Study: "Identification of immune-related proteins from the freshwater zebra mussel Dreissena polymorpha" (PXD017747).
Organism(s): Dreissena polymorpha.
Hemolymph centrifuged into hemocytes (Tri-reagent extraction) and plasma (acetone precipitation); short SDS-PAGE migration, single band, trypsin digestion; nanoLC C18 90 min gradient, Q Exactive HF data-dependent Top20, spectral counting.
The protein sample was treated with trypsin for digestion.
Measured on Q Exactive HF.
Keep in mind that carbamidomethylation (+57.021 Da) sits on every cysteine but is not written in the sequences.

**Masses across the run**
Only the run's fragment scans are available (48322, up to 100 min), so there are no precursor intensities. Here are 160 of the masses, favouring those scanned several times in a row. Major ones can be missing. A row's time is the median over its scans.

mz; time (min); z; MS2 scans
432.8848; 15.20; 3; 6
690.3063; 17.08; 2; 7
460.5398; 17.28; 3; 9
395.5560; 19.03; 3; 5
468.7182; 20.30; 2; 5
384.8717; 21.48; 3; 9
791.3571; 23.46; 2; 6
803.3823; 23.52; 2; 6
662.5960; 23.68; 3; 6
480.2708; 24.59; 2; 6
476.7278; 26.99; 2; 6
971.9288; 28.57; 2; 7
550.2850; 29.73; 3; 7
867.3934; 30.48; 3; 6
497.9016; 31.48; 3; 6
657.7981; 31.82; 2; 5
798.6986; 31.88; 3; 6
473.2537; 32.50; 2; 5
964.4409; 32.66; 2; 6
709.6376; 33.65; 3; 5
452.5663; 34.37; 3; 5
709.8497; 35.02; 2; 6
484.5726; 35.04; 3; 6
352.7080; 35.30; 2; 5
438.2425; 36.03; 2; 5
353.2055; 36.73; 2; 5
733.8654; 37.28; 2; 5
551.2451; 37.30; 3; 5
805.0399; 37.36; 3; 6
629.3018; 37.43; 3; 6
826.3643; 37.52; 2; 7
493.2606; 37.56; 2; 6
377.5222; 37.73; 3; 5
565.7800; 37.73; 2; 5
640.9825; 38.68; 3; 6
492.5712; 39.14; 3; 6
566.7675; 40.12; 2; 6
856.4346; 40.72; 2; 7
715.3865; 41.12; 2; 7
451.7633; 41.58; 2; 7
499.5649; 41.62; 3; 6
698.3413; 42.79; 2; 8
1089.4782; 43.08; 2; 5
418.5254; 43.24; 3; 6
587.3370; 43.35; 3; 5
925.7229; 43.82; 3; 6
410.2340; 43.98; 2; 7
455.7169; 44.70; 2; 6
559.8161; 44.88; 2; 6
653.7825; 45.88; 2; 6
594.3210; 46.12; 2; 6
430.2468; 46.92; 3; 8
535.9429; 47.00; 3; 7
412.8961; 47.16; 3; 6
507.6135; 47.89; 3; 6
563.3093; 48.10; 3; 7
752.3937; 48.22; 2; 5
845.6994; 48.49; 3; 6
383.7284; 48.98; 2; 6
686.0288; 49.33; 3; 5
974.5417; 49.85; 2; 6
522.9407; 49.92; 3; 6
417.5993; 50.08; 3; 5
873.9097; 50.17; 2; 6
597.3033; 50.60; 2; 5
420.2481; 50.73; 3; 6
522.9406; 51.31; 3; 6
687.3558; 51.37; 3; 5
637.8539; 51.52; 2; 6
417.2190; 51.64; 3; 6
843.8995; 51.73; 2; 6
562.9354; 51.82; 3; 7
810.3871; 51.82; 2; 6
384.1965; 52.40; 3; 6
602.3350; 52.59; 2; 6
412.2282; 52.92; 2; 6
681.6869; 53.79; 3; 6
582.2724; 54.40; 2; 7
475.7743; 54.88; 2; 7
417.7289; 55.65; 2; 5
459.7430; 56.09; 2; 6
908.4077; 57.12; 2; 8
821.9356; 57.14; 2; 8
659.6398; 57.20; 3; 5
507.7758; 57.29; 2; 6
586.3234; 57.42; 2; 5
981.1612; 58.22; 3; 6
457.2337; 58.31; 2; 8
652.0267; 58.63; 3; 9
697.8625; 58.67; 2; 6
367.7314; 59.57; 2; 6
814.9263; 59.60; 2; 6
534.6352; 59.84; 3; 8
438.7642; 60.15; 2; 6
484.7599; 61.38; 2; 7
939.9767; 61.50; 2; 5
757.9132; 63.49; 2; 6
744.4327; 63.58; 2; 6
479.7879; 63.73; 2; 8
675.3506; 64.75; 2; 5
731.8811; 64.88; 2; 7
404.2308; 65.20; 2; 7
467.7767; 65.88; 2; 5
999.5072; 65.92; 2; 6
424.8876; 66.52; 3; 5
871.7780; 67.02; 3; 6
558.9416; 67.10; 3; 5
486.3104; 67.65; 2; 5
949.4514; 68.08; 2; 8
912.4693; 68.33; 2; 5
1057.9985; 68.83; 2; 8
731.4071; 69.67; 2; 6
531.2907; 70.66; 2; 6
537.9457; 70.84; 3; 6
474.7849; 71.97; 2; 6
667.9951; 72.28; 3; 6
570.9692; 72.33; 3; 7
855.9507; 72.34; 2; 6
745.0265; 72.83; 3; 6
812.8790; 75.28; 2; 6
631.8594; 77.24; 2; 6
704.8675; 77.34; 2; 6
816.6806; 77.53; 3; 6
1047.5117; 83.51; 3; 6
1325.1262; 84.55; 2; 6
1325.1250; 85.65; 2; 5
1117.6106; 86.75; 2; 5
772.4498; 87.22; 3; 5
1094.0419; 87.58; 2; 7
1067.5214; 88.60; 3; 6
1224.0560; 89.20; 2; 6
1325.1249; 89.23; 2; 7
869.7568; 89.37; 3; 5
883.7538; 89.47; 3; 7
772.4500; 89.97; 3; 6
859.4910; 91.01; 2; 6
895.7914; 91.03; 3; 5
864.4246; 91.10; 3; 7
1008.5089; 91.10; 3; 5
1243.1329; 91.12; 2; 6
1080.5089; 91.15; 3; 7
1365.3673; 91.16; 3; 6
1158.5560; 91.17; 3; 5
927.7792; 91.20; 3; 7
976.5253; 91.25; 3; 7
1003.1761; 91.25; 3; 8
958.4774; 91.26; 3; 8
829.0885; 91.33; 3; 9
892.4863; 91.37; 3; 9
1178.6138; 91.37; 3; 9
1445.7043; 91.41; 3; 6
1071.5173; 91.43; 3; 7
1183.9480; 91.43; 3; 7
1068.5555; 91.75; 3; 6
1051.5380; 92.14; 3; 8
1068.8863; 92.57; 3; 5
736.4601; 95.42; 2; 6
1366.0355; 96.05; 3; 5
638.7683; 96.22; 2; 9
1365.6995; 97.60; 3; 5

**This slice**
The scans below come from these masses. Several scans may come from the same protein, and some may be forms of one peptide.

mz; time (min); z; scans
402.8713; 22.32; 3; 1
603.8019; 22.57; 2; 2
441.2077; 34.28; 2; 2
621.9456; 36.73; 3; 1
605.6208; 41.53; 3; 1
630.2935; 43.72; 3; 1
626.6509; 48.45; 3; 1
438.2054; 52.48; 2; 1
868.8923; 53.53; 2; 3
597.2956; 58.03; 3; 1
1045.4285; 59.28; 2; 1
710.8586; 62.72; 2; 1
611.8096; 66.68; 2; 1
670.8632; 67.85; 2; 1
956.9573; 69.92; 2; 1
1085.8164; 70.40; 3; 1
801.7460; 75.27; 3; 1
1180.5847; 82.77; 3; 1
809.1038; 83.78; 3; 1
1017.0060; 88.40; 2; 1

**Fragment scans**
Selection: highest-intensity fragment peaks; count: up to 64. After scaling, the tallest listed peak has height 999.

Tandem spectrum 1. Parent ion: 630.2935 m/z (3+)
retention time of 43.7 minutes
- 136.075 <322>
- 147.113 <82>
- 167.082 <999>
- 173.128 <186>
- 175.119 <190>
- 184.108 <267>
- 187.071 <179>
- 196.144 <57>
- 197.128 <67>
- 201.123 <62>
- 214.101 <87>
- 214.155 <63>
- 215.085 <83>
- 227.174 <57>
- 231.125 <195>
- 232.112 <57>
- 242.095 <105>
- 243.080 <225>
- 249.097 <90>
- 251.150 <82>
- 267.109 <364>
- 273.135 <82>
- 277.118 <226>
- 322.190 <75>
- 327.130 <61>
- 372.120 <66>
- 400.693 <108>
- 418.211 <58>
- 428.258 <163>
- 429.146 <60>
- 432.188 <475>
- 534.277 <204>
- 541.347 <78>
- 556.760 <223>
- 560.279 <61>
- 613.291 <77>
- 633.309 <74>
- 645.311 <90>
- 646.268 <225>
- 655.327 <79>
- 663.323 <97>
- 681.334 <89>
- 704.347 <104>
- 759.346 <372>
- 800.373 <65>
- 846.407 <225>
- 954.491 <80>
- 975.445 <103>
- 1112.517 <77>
Ion assignments: none
Candidate peptides: none found

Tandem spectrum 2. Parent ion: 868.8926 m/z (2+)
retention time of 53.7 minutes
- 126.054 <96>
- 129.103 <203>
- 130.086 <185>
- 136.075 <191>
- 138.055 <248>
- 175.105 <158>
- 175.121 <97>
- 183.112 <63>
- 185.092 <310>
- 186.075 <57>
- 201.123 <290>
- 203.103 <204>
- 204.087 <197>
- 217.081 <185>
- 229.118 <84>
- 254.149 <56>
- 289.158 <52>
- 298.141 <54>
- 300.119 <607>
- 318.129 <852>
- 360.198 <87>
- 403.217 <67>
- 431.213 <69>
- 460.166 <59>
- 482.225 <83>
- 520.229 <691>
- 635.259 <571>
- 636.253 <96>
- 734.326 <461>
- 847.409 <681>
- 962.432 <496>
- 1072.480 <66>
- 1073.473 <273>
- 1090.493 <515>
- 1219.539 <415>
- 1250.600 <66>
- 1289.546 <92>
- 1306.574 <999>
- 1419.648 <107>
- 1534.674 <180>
Ion assignments: none
Candidate peptides: unidentified

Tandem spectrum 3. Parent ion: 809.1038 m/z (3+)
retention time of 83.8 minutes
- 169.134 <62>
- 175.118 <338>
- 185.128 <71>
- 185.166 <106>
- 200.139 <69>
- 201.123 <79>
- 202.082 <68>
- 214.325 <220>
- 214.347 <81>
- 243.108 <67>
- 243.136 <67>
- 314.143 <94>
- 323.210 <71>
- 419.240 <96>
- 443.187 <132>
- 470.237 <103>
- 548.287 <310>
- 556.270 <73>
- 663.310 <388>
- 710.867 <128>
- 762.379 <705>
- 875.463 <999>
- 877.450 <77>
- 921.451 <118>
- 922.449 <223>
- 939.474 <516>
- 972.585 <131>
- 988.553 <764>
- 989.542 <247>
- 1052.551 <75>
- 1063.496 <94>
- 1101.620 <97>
Ion assignments: y1 175.118 | y3 419.240 | y4 548.287 | y5 663.310 | y6 762.379 | y7 875.463 | y8 988.553 | y9 1101.620 | b8 939.474 | b8^2 470.237 | b9 1052.551 | b8-H2O 921.451 | b8-NH3 922.449 | b13-NH3^2 710.867 | int(IA) 185.128 | int(TV) 201.123 | int(SN) 202.082
Candidate peptides:
* QLLHSCTVIASNLLLVDEIMR 99%

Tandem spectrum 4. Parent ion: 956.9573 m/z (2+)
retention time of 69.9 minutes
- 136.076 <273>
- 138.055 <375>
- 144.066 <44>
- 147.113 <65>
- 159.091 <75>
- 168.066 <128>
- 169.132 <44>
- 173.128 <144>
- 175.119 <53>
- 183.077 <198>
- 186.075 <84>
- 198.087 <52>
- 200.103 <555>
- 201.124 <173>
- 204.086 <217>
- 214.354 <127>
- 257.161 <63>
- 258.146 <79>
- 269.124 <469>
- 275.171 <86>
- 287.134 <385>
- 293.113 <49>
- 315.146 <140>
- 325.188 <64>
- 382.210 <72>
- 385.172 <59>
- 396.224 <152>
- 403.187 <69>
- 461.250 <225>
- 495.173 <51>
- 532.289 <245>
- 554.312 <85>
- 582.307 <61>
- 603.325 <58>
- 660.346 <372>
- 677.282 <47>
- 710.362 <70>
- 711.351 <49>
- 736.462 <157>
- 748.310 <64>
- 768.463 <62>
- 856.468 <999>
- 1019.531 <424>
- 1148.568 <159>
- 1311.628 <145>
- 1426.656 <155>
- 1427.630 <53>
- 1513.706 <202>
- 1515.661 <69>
Ion assignments: y1 147.113 | y2 275.171 | y3 461.250 | y4 532.289 | y5 603.325 | y6 660.346 | y8 856.468 | y9 1019.531 | y10 1148.568 | y11 1311.628 | y12 1426.656 | y13 1513.706 | b2 200.103 | b3 287.134 | y2-H2O 257.161 | y2-NH3 258.146 | b2-NH3 183.077 | b3-H2O 269.124 | b4-H2O 382.210 | b7-NH3 748.310 | int(SL-CO) 173.128 | int(SL) 201.124 | int(YE) 293.113 | int(WQ) 315.146 | int(PVGA) 325.188 | int(PVGAA) 396.224 | int(SDYE) 495.173 | int(PVGAAW) 582.307 | Imm-Y 136.076 | Imm-W 159.091
Candidate peptides:
* AQSLSDYEYPVGAAWQK 99%

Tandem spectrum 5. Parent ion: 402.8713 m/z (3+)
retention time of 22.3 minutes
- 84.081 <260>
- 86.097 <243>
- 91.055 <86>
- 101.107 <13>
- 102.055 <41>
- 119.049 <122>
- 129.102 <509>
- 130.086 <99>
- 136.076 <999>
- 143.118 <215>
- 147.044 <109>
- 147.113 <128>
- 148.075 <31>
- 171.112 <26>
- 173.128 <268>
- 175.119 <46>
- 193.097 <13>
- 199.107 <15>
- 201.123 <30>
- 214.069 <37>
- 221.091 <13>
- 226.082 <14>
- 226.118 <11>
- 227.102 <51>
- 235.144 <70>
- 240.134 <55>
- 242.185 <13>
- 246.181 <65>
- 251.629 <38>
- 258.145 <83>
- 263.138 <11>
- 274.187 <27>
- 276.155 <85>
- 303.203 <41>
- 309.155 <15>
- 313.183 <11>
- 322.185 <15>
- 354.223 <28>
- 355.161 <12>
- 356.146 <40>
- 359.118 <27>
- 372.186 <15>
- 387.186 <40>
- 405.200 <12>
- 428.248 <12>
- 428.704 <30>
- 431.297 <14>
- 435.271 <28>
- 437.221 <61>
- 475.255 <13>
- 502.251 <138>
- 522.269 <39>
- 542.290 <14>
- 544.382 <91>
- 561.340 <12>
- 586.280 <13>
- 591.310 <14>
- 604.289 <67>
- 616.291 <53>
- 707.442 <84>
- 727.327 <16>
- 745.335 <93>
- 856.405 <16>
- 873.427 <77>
Ion assignments: y1 147.113 | y2 276.155 | y3 405.200 | y4 502.251 | y4^2 251.629 | y5 616.291 | y6 745.335 | y7 873.427 | y7^2 437.221 | y9^2 522.269 | b2 221.091 | b5 591.310 | y1-H2O 129.102 | y1-NH3 130.086 | y2-H2O 258.145 | y3-H2O 387.186 | y6-H2O 727.327 | y7-NH3 856.405 | y7-NH3^2 428.704 | a2 193.097 | int(GI-CO) 143.118 | int(GI) 171.112 | int(PE-CO) 199.107 | int(PE) 227.102 | int(IK) 242.185 | int(PEE) 356.146 | int(KEN) 372.186 | int(GIKE) 428.248 | Imm-K-NH3 84.081 | Imm-L/I 86.097 | Imm-K 101.107 | Imm-E 102.055 | Imm-Y 136.076
Candidate peptides:
* YGIKENPEEK 99%

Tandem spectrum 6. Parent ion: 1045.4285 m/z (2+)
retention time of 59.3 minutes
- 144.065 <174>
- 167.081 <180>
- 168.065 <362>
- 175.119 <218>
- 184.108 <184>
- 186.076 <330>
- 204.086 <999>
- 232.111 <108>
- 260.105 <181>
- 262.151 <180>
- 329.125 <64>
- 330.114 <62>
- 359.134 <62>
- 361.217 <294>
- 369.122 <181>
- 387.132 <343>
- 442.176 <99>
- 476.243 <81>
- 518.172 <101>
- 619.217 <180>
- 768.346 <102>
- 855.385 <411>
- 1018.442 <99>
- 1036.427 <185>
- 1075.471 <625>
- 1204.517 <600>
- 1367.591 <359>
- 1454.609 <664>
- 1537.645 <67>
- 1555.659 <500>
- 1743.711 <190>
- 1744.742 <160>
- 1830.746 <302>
Ion assignments: y1 175.119 | y2 262.151 | y3 361.217 | y4 476.243 | y6 768.346 | y7 855.385 | y8 1018.442 | y9 1075.471 | y10 1204.517 | y11 1367.591 | y12 1454.609 | y13 1555.659 | y15 1743.711 | y16 1830.746 | b2 260.105 | y13-H2O 1537.645 | b3-H2O 329.125 | b3-NH3 330.114 | b4-NH3 387.132 | b5-NH3 518.172 | b6-NH3 619.217 | a2 232.111 | p-H2O^2 1036.427
Candidate peptides:
* QMSGMTSYEGYSYEDVSR 99%

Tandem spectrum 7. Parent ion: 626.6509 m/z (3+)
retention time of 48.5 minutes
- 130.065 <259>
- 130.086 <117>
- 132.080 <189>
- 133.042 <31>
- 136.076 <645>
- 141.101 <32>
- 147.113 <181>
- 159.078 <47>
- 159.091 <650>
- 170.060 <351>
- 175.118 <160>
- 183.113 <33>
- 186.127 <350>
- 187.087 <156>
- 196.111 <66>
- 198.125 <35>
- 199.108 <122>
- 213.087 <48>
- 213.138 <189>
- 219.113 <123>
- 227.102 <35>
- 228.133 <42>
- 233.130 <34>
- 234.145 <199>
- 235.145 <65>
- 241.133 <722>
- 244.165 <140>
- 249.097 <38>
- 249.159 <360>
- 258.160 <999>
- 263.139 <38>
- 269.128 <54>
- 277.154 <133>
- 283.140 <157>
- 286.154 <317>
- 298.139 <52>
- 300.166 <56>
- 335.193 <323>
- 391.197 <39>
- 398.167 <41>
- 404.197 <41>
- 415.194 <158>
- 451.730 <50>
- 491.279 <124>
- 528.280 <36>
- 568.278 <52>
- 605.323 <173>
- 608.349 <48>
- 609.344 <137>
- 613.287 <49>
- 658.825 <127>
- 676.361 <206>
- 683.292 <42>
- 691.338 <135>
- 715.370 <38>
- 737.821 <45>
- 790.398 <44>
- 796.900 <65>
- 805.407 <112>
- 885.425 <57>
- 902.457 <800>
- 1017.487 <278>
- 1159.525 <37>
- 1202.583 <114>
Ion assignments: y1 147.113 | y2 234.145 | y3 335.193 | y5 491.279 | y6 605.323 | y7 676.361 | y8 805.407 | y9 902.457 | y9^2 451.730 | y10 1017.487 | y13^2 658.825 | y14^2 715.370 | y15^2 796.900 | b2 286.154 | b10 1202.583 | y1-NH3 130.086 | y9-NH3 885.425 | a2 258.160 | int(PE-CO) 199.108 | int(DP) 213.087 | int(PE) 227.102 | int(LN) 228.133 | int(VY-CO) 235.145 | int(YL-CO) 249.159 | int(VY) 263.139 | int(YL) 277.154 | int(PEA) 298.139 | int(NGK) 300.166 | int(YLN) 391.197 | int(NGKD) 415.194 | Imm-Y 136.076 | Imm-W 159.091
Candidate peptides:
* WVYLNGKDPEANGVTSK 99%

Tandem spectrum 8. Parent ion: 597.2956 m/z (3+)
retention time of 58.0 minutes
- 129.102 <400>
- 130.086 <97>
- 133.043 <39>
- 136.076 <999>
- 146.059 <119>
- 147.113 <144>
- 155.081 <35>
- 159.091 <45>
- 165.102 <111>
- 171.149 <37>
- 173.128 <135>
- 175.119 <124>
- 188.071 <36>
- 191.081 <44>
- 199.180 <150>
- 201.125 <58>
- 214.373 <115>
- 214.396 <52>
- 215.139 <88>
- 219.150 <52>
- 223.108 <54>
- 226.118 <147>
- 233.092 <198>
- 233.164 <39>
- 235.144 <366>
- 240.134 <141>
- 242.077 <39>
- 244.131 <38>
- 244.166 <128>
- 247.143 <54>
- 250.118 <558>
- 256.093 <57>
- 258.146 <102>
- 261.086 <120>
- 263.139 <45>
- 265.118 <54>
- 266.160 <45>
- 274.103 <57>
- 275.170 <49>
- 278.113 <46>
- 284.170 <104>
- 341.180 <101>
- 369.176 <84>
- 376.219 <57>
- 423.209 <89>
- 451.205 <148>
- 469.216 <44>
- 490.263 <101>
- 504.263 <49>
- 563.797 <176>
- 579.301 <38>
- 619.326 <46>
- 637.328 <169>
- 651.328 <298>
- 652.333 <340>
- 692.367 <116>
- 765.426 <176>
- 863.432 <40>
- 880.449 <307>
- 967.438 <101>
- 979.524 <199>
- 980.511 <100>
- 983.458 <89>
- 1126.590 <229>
Ion assignments: y1 147.113 | y3 275.170 | y4 376.219 | y5 490.263 | y6 637.328 | y7 765.426 | y8 880.449 | y9 979.524 | y10 1126.590 | y10^2 563.797 | y13^2 692.367 | b2 278.113 | y1-H2O 129.102 | y1-NH3 130.086 | y2-NH3 201.125 | y3-NH3 258.146 | y6-H2O 619.326 | y8-NH3 863.432 | b2-NH3 261.086 | a2 250.118 | int(FV-CO) 219.150 | int(DK) 244.131 | int(FV) 247.143 | int(EGS-H2O) 256.093 | int(EGS) 274.103 | Imm-Y 136.076
Candidate peptides:
* NYEGSIFVDKFNTGAK 99%

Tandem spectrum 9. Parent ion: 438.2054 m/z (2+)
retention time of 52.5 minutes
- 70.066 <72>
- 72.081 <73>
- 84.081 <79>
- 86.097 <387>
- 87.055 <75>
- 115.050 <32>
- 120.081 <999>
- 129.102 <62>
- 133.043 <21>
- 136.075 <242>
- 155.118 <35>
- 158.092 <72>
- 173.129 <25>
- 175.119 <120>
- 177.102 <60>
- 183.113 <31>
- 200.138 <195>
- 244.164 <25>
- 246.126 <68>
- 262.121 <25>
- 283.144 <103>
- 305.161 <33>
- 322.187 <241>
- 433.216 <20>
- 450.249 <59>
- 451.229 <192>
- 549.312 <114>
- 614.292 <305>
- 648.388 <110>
Ion assignments: y1 175.119 | y2 322.187 | y3 451.229 | y4 614.292 | b2 115.050 | b3 262.121 | y1-NH3 158.092 | y2-NH3 305.161 | y3-H2O 433.216 | a2 87.055 | Imm-F 120.081 | Imm-Y 136.075
Candidate peptides:
* GGFYEFR 99%

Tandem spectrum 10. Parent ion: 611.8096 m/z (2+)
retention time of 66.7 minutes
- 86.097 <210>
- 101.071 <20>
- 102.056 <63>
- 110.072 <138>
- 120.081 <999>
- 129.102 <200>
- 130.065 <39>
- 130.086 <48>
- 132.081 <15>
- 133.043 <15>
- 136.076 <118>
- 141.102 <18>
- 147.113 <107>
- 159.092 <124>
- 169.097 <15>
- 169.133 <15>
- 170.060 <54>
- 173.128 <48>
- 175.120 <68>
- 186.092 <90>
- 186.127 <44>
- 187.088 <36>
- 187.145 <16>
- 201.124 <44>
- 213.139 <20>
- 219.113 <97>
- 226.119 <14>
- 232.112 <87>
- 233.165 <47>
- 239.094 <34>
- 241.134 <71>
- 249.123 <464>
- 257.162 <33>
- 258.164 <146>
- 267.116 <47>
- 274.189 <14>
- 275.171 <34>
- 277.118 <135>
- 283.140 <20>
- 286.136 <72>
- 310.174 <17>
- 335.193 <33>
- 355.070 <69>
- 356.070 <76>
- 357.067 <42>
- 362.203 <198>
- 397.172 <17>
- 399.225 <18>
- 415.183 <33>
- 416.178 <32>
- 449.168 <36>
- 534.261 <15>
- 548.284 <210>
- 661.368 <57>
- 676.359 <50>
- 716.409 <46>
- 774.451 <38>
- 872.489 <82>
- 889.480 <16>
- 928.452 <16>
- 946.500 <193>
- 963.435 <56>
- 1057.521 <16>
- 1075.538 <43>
Ion assignments: y1 147.113 | y2 275.171 | y3 362.203 | y4 548.284 | y5 661.368 | y6 774.451 | y7 889.480 | y8 946.500 | y9 1075.538 | b2 277.118 | b4 449.168 | y1-H2O 129.102 | y1-NH3 130.086 | y2-H2O 257.162 | y9-H2O 1057.521 | a2 249.123 | int(GDLI) 399.225 | int(EGDL) 415.183 | Imm-L/I 86.097 | Imm-Q 101.071 | Imm-E 102.056 | Imm-F 120.081 | Imm-W 159.092
Candidate peptides:
* FEGDLIWSQK 99%

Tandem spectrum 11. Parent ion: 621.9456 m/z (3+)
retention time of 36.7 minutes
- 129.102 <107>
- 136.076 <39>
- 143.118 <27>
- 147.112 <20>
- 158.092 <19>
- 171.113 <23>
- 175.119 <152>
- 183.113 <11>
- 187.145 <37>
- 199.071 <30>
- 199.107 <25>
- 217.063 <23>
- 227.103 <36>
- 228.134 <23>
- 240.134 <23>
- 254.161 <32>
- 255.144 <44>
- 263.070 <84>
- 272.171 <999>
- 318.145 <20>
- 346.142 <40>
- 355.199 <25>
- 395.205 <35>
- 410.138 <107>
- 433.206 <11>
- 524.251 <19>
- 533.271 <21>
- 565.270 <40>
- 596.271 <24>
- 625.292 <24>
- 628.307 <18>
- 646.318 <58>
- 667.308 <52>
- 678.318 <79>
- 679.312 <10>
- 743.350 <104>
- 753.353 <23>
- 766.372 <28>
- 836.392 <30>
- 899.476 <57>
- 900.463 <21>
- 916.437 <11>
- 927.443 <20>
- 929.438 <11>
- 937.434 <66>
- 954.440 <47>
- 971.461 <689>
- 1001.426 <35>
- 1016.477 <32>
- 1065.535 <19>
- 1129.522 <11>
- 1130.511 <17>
Ion assignments: y1 175.119 | y3 395.205 | y4 524.251 | y5 625.292 | y6 753.353 | y8 1001.426 | y9 1129.522 | y9^2 565.270 | y11^2 678.318 | b2 263.070 | b3 410.138 | y1-NH3 158.092 | y7-CH4SO 836.392 | y8-CH4SO 937.434 | y9-CH4SO 1065.535 | y9-CH4SO^2 533.271 | y11-CH4SO^2 646.318 | b2-CH4SO 199.071 | b3-CH4SO 346.142 | Imm-Y 136.076
Candidate peptides:
* M(+15.99)DFVPEKTM(+15.99)QTEGYR 99%

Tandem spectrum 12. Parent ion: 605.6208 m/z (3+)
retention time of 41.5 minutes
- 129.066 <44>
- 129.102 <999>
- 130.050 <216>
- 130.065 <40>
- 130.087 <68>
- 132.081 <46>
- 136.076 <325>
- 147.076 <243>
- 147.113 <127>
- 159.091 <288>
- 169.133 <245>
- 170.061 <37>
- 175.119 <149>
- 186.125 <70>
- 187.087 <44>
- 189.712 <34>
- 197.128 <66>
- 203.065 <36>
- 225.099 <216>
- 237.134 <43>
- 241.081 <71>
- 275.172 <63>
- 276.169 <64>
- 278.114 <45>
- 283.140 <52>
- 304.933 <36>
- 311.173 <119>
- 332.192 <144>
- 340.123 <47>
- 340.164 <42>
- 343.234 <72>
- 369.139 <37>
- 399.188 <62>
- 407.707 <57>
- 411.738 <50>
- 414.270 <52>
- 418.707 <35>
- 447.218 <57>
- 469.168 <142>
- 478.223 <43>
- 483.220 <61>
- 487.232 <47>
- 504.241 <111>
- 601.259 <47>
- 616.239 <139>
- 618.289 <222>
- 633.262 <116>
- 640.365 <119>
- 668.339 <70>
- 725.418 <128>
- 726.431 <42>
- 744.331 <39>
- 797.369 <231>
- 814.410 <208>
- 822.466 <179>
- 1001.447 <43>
Ion assignments: y1 147.076 | y2 275.172 | y3 332.192 | y4 447.218 | y5 504.241 | y6 618.289 | y8 814.410 | y8^2 407.707 | b2 225.099 | b3 340.123 | b4 469.168 | b5 616.239 | b6 744.331 | b8 1001.447 | y1-H2O 129.066 | y1-NH3 130.050 | y6-NH3 601.259 | b7-H2O 797.369 | b7-H2O^2 399.188 | int(PV-CO) 169.133 | int(GK) 186.125 | int(PV) 197.128 | int(SD) 203.065 | int(FK) 276.169 | int(PVN) 311.173 | int(PVNGN(+0.98)) 483.220 | Imm-W 159.091
Candidate peptides:
* HSDEFKAWPVNGN(+0.98)GKQ 98%

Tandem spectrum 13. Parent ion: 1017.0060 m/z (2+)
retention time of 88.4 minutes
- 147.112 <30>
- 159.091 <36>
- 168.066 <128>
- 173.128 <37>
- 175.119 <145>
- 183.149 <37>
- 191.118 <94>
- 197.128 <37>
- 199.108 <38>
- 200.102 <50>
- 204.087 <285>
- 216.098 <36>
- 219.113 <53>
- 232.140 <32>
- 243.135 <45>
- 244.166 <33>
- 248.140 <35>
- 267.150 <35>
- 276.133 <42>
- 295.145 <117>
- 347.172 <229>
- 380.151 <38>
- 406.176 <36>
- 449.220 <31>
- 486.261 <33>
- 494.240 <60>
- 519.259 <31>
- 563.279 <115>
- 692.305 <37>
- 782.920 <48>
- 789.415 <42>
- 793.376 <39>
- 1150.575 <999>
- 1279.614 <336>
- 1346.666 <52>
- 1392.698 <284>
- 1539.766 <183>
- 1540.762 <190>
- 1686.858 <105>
Ion assignments: y1 175.119 | y5 563.279 | y7 793.376 | y10 1150.575 | y11 1279.614 | y12 1392.698 | y13 1539.766 | b2 219.113 | b3 347.172 | b4 494.240 | a2 191.118 | int(AQ) 200.102 | int(LE) 243.135 | int(QF-CO) 248.140 | int(FF-CO) 267.150 | int(QF) 276.133 | int(FF) 295.145 | y13 iso1 1540.762
Candidate peptides:
* FAQFFLEPLFTESATER 99%

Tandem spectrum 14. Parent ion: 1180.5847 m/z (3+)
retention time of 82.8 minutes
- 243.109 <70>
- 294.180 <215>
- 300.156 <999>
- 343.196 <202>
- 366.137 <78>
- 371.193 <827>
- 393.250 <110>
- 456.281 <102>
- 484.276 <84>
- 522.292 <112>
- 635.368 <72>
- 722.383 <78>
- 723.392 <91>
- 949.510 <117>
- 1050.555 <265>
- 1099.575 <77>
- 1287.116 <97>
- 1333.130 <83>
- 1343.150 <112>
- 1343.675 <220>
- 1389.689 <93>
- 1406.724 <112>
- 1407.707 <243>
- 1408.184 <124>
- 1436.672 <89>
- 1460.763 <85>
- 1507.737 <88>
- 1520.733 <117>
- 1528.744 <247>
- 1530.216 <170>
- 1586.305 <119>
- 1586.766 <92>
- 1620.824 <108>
Ion assignments: y2 294.180 | y3 393.250 | y4 522.292 | y5 635.368 | y7 949.510 | y8 1050.555 | y11 1406.724 | y13 1620.824 | y21^2 1343.150 | y22^2 1407.707 | y24^2 1528.744 | b3 300.156 | b4 371.193 | b5 484.276 | y11-NH3 1389.689 | b22-H2O^2 1287.116 | a4 343.196 | a5 456.281 | int(NQ) 243.109
Candidate peptides:
* ALDAINQEIMEDERYKDVENLTWQLEVFK 90%

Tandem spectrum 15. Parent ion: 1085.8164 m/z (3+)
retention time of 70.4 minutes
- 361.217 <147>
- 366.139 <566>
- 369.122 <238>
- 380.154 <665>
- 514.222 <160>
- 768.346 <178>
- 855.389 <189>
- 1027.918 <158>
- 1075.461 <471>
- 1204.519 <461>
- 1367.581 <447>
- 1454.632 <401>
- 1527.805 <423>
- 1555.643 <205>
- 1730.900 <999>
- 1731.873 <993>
Ion assignments: y3 361.217 | y6 768.346 | y7 855.389 | y9 1075.461 | y10 1204.519 | y11 1367.581 | y12 1454.632 | y13 1555.643
Candidate peptides:
* ATSEVNVFCRQMSGMTSYEGYSYEDVSR at M+2 80%
* ATSEVN(+0.98)VFCRQMSGMTSYEGYSYEDVSR at M+1 10%
Deamidation and a 13C precursor both add about 1 Da.

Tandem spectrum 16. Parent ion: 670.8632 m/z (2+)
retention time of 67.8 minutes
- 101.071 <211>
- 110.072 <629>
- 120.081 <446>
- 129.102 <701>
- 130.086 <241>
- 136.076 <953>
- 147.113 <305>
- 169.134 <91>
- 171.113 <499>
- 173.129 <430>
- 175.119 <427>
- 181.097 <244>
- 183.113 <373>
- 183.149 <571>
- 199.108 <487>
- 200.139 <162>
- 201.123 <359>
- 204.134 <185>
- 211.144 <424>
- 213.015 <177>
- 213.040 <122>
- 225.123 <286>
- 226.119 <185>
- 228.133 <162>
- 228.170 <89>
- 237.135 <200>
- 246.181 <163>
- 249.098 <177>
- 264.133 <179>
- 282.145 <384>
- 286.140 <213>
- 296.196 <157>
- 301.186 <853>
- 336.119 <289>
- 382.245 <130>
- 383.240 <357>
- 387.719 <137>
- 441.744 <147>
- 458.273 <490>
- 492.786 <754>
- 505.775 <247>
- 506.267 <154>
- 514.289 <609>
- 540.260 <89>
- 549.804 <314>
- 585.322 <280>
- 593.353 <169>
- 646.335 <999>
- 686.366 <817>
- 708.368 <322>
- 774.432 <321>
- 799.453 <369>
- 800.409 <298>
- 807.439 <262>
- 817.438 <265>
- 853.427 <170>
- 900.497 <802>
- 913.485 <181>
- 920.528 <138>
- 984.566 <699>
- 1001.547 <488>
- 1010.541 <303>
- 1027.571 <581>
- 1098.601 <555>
Ion assignments: y1 147.113 | y2 246.181 | y3 383.240 | y5 585.322 | y6 686.366 | y7 799.453 | y8 900.497 | y9 1001.547 | y10 1098.601 | y10^2 549.804 | y1-H2O 129.102 | y1-NH3 130.086 | y2-H2O 228.170 | y8-H2O^2 441.744 | b2-H2O 225.123 | int(PTTIT) 514.289 | Imm-H 110.072
Candidate peptides:
* (+42.01)-SLPTTITAMHVK 99%

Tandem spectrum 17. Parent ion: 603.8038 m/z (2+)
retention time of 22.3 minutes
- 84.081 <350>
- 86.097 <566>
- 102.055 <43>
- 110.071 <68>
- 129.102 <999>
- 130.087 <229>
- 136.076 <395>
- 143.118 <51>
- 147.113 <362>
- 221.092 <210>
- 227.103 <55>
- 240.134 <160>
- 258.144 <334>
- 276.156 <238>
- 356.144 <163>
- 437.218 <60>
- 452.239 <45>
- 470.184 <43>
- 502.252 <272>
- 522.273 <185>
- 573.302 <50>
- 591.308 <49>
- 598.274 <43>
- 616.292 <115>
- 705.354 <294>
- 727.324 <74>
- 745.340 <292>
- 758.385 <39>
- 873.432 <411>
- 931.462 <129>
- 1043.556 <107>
The same neutral mass as scan 5, at another charge and at about the same time. Shared peaks include scan 5's y1, y2, y4, y5, y6, y7, y7^2 and y9^2.
Ion assignments: y1 147.113 | y2 276.156 | y4 502.252 | y5 616.292 | y6 745.340 | y7 873.432 | y7^2 437.218 | y9 1043.556 | y9^2 522.273 | b2 221.092 | b5 591.308 | b6 705.354 | b8 931.462 | y1-H2O 129.102 | y1-NH3 130.087 | y2-H2O 258.144 | y5-H2O 598.274 | y6-H2O 727.324 | b5-H2O 573.302 | int(PE) 227.103 | int(PEE) 356.144 | Imm-K-NH3 84.081 | Imm-L/I 86.097 | Imm-E 102.055 | Imm-Y 136.076
Candidate peptides:
* YGIKENPEEK 99%

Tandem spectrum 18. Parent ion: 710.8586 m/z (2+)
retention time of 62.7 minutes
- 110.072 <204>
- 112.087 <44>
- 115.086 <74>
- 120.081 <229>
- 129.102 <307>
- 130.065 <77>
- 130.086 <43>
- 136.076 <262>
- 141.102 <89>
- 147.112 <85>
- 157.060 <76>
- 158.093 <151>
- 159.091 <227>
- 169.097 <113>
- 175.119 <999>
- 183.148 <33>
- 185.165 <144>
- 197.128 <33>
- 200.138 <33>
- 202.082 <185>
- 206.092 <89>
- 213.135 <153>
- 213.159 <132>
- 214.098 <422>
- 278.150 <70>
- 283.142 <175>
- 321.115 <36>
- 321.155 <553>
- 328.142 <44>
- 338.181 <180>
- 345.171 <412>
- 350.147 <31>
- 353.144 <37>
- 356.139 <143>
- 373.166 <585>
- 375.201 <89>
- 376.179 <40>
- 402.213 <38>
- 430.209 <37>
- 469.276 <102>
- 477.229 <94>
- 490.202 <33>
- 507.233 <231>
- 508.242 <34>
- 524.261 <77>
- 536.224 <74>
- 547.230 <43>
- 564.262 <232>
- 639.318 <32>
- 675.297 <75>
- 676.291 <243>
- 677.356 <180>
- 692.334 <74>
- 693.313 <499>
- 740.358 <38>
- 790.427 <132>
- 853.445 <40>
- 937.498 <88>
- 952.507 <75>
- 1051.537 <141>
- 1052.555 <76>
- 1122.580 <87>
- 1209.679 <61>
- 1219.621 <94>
Ion assignments: y1 147.112 | y3 376.179 | y4 477.229 | y5 564.262 | y7 790.427 | y8 937.498 | y9 1051.537 | y10 1122.580 | y11 1219.621 | b2 202.082 | y1-H2O 129.102 | y1-NH3 130.086 | y5-NH3 547.230 | b4-NH3 353.144 | Imm-F 120.081
Candidate peptides:
* SNPANFLLSTNDK 99%
Apparently also in the isolation window: LVGSIVLTTYNNK/2 at m/z 711.40, with b2 213.159 | y3 375.201 | y6 740.358 | y7 853.445 | y8 952.507

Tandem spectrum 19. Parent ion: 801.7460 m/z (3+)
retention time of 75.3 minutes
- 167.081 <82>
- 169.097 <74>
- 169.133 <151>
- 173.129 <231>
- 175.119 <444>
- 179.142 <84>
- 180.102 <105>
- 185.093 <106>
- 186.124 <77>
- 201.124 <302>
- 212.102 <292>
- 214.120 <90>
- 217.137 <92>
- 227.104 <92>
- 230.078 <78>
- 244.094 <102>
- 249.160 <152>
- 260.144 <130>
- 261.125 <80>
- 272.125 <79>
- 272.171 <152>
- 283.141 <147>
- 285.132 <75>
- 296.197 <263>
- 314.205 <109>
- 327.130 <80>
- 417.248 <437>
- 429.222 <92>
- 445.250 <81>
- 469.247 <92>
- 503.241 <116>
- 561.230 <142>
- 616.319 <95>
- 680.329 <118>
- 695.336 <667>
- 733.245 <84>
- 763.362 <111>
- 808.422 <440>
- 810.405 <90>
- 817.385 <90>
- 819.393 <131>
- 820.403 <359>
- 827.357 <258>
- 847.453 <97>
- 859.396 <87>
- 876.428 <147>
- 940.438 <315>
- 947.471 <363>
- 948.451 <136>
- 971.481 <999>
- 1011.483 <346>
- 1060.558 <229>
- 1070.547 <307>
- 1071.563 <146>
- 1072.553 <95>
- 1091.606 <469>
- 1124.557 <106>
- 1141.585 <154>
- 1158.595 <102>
Ion assignments: y3 417.248 | y5 695.336 | y6 808.422 | y7 971.481 | y8 1070.547 | y9 1141.585 | b2 201.124 | b3 314.205 | b4 445.250 | y9-NH3 1124.557 | b3-H2O 296.197 | a2 173.129 | int(PGQ) 283.141 | int(PGQYD) 561.230
Candidate peptides:
* LSIMKPGQYDQAVYLYDREI at M+1 90%

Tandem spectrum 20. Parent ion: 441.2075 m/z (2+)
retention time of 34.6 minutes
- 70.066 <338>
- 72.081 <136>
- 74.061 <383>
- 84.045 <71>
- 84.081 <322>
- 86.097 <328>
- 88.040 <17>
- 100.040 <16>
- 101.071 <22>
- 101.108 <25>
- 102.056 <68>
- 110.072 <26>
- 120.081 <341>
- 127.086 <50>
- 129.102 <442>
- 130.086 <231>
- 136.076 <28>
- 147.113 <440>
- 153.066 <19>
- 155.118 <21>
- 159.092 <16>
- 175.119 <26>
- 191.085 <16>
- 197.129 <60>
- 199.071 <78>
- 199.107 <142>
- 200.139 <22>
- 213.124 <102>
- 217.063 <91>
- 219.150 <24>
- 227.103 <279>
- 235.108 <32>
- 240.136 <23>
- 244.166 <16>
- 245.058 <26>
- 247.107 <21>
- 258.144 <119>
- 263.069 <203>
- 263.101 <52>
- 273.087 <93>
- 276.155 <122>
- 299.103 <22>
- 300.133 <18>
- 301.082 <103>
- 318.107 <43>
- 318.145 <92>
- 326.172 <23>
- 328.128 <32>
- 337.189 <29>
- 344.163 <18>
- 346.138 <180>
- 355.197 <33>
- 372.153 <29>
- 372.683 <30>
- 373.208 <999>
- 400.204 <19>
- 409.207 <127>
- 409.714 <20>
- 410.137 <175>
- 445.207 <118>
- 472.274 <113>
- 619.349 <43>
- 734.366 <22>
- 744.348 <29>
Compared with scan 11, the neutral mass is about 982.41 Da lighter. Recurring here: that scan's b2 and b3. Shifted by that mass: that scan's y9 to 147.113 (y1 here).
Ion assignments: y1 147.113 | y2 276.155 | y3 373.208 | y4 472.274 | y5 619.349 | y6 734.366 | b2 263.069 | b3 410.137 | y1-H2O 129.102 | y1-NH3 130.086 | y2-H2O 258.144 | y3-H2O 355.197 | b2-CH4SO 199.071 | b2-H2O 245.058 | b3-CH4SO 346.138 | b4-CH4SO 445.207 | p-CH4SO^2 409.207 | int(VP) 197.129 | int(PE-CO) 199.107 | int(PE) 227.103 | int(DF-CO) 235.108 | int(DF) 263.101 | int(VPE) 326.172 | Imm-P 70.066 | Imm-V 72.081 | Imm-E-H2O 84.045 | Imm-K-NH3 84.081 | Imm-D 88.040 | Imm-K 101.108 | Imm-E 102.056 | Imm-F 120.081
Candidate peptides:
* M(+15.99)DFVPEK 99%

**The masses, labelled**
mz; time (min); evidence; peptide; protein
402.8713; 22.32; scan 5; YGIKENPEEK; EF-hand domain-containing protein (A0A9D4CHF6)
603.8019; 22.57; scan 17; YGIKENPEEK; EF-hand domain-containing protein (A0A9D4CHF6)
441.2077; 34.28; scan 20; M(+15.99)DFVPEK; Uncharacterized protein (A0A9D4LS11)
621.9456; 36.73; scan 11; M(+15.99)DFVPEKTM(+15.99)QTEGYR; Uncharacterized protein (A0A9D4LS11)
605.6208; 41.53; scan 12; HSDEFKAWPVNGN(+0.98)GKQ; glutathione transferase (A0A9D4CEL0)
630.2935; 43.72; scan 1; unlabelled; -
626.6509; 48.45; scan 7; WVYLNGKDPEANGVTSK; C-type lectin domain-containing protein (A0A9D4CWV8)
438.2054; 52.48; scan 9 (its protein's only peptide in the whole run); GGFYEFR; Ferritin (A0A9D4EZQ9) (rests on one peptide)
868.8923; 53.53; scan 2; unlabelled; -
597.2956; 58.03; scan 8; NYEGSIFVDKFNTGAK; Vitellinogen open beta-sheet domain-containing protein (A0A9D4CVN4)
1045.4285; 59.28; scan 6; QMSGMTSYEGYSYEDVSR; Purine nucleoside phosphorylase (A0A9D4JY33)
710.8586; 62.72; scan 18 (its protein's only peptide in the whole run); SNPANFLLSTNDK; Serine/threonine-protein phosphatase 2A 55 kDa regulatory subunit B (A0A9D4LEL6) (rests on one peptide)
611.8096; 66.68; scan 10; FEGDLIWSQK; Vitellinogen open beta-sheet domain-containing protein (A0A9D4CVN4)
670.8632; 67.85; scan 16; (+42.01)-SLPTTITAMHVK; Mitochondrial enolase superfamily member 1 (A0A9D4QZB0)
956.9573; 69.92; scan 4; AQSLSDYEYPVGAAWQK; Mitochondrial enolase superfamily member 1 (A0A9D4QZB0)
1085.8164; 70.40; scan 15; ATSEVNVFCRQMSGMTSYEGYSYEDVSR at M+2 (uncertain); Purine nucleoside phosphorylase (A0A9D4JY33)
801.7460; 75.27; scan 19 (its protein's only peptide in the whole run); LSIMKPGQYDQAVYLYDREI at M+1; Ferritin (A0A9D4EZQ9) (rests on one peptide)
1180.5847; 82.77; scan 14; ALDAINQEIMEDERYKDVENLTWQLEVFK; EF-hand domain-containing protein (A0A9D4CHF6)
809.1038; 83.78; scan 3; QLLHSCTVIASNLLLVDEIMR; T-complex protein 1 subunit zeta (A0A9D4N4L4)
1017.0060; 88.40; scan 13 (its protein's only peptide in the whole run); FAQFFLEPLFTESATER; Insulin-degrading enzyme (A0A9D4EV98) (rests on one peptide)

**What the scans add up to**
- Scans 4 and 16: 2 peptides of Mitochondrial enolase superfamily member 1 (DPMN_091652, A0A9D4QZB0). These scans cover residues 2-13 and 419-435 of its 451 residues.
- Scans 5, 14 and 17: 2 peptides of EF-hand domain-containing protein (DPMN_051188, A0A9D4CHF6). These scans cover residues 44-82 of its 178 residues.
- Scans 6 and 15: 2 peptides of Purine nucleoside phosphorylase (DPMN_126390, A0A9D4JY33). These scans cover residues 2-29 of its 310 residues.
- Scans 8 and 10: 2 peptides of Vitellinogen open beta-sheet domain-containing protein (DPMN_057004, A0A9D4CVN4). These scans cover residues 14-39 of its 142 residues.
- Scans 9 and 19: 2 peptides of Ferritin (DPMN_167932, A0A9D4EZQ9). These scans cover residues 135-141 and 217-236 of its 236 residues.
- Scans 11 and 20: 2 peptides of Uncharacterized protein (DPMN_026955, A0A9D4LS11). These scans cover residues 1-15 of its 84 residues.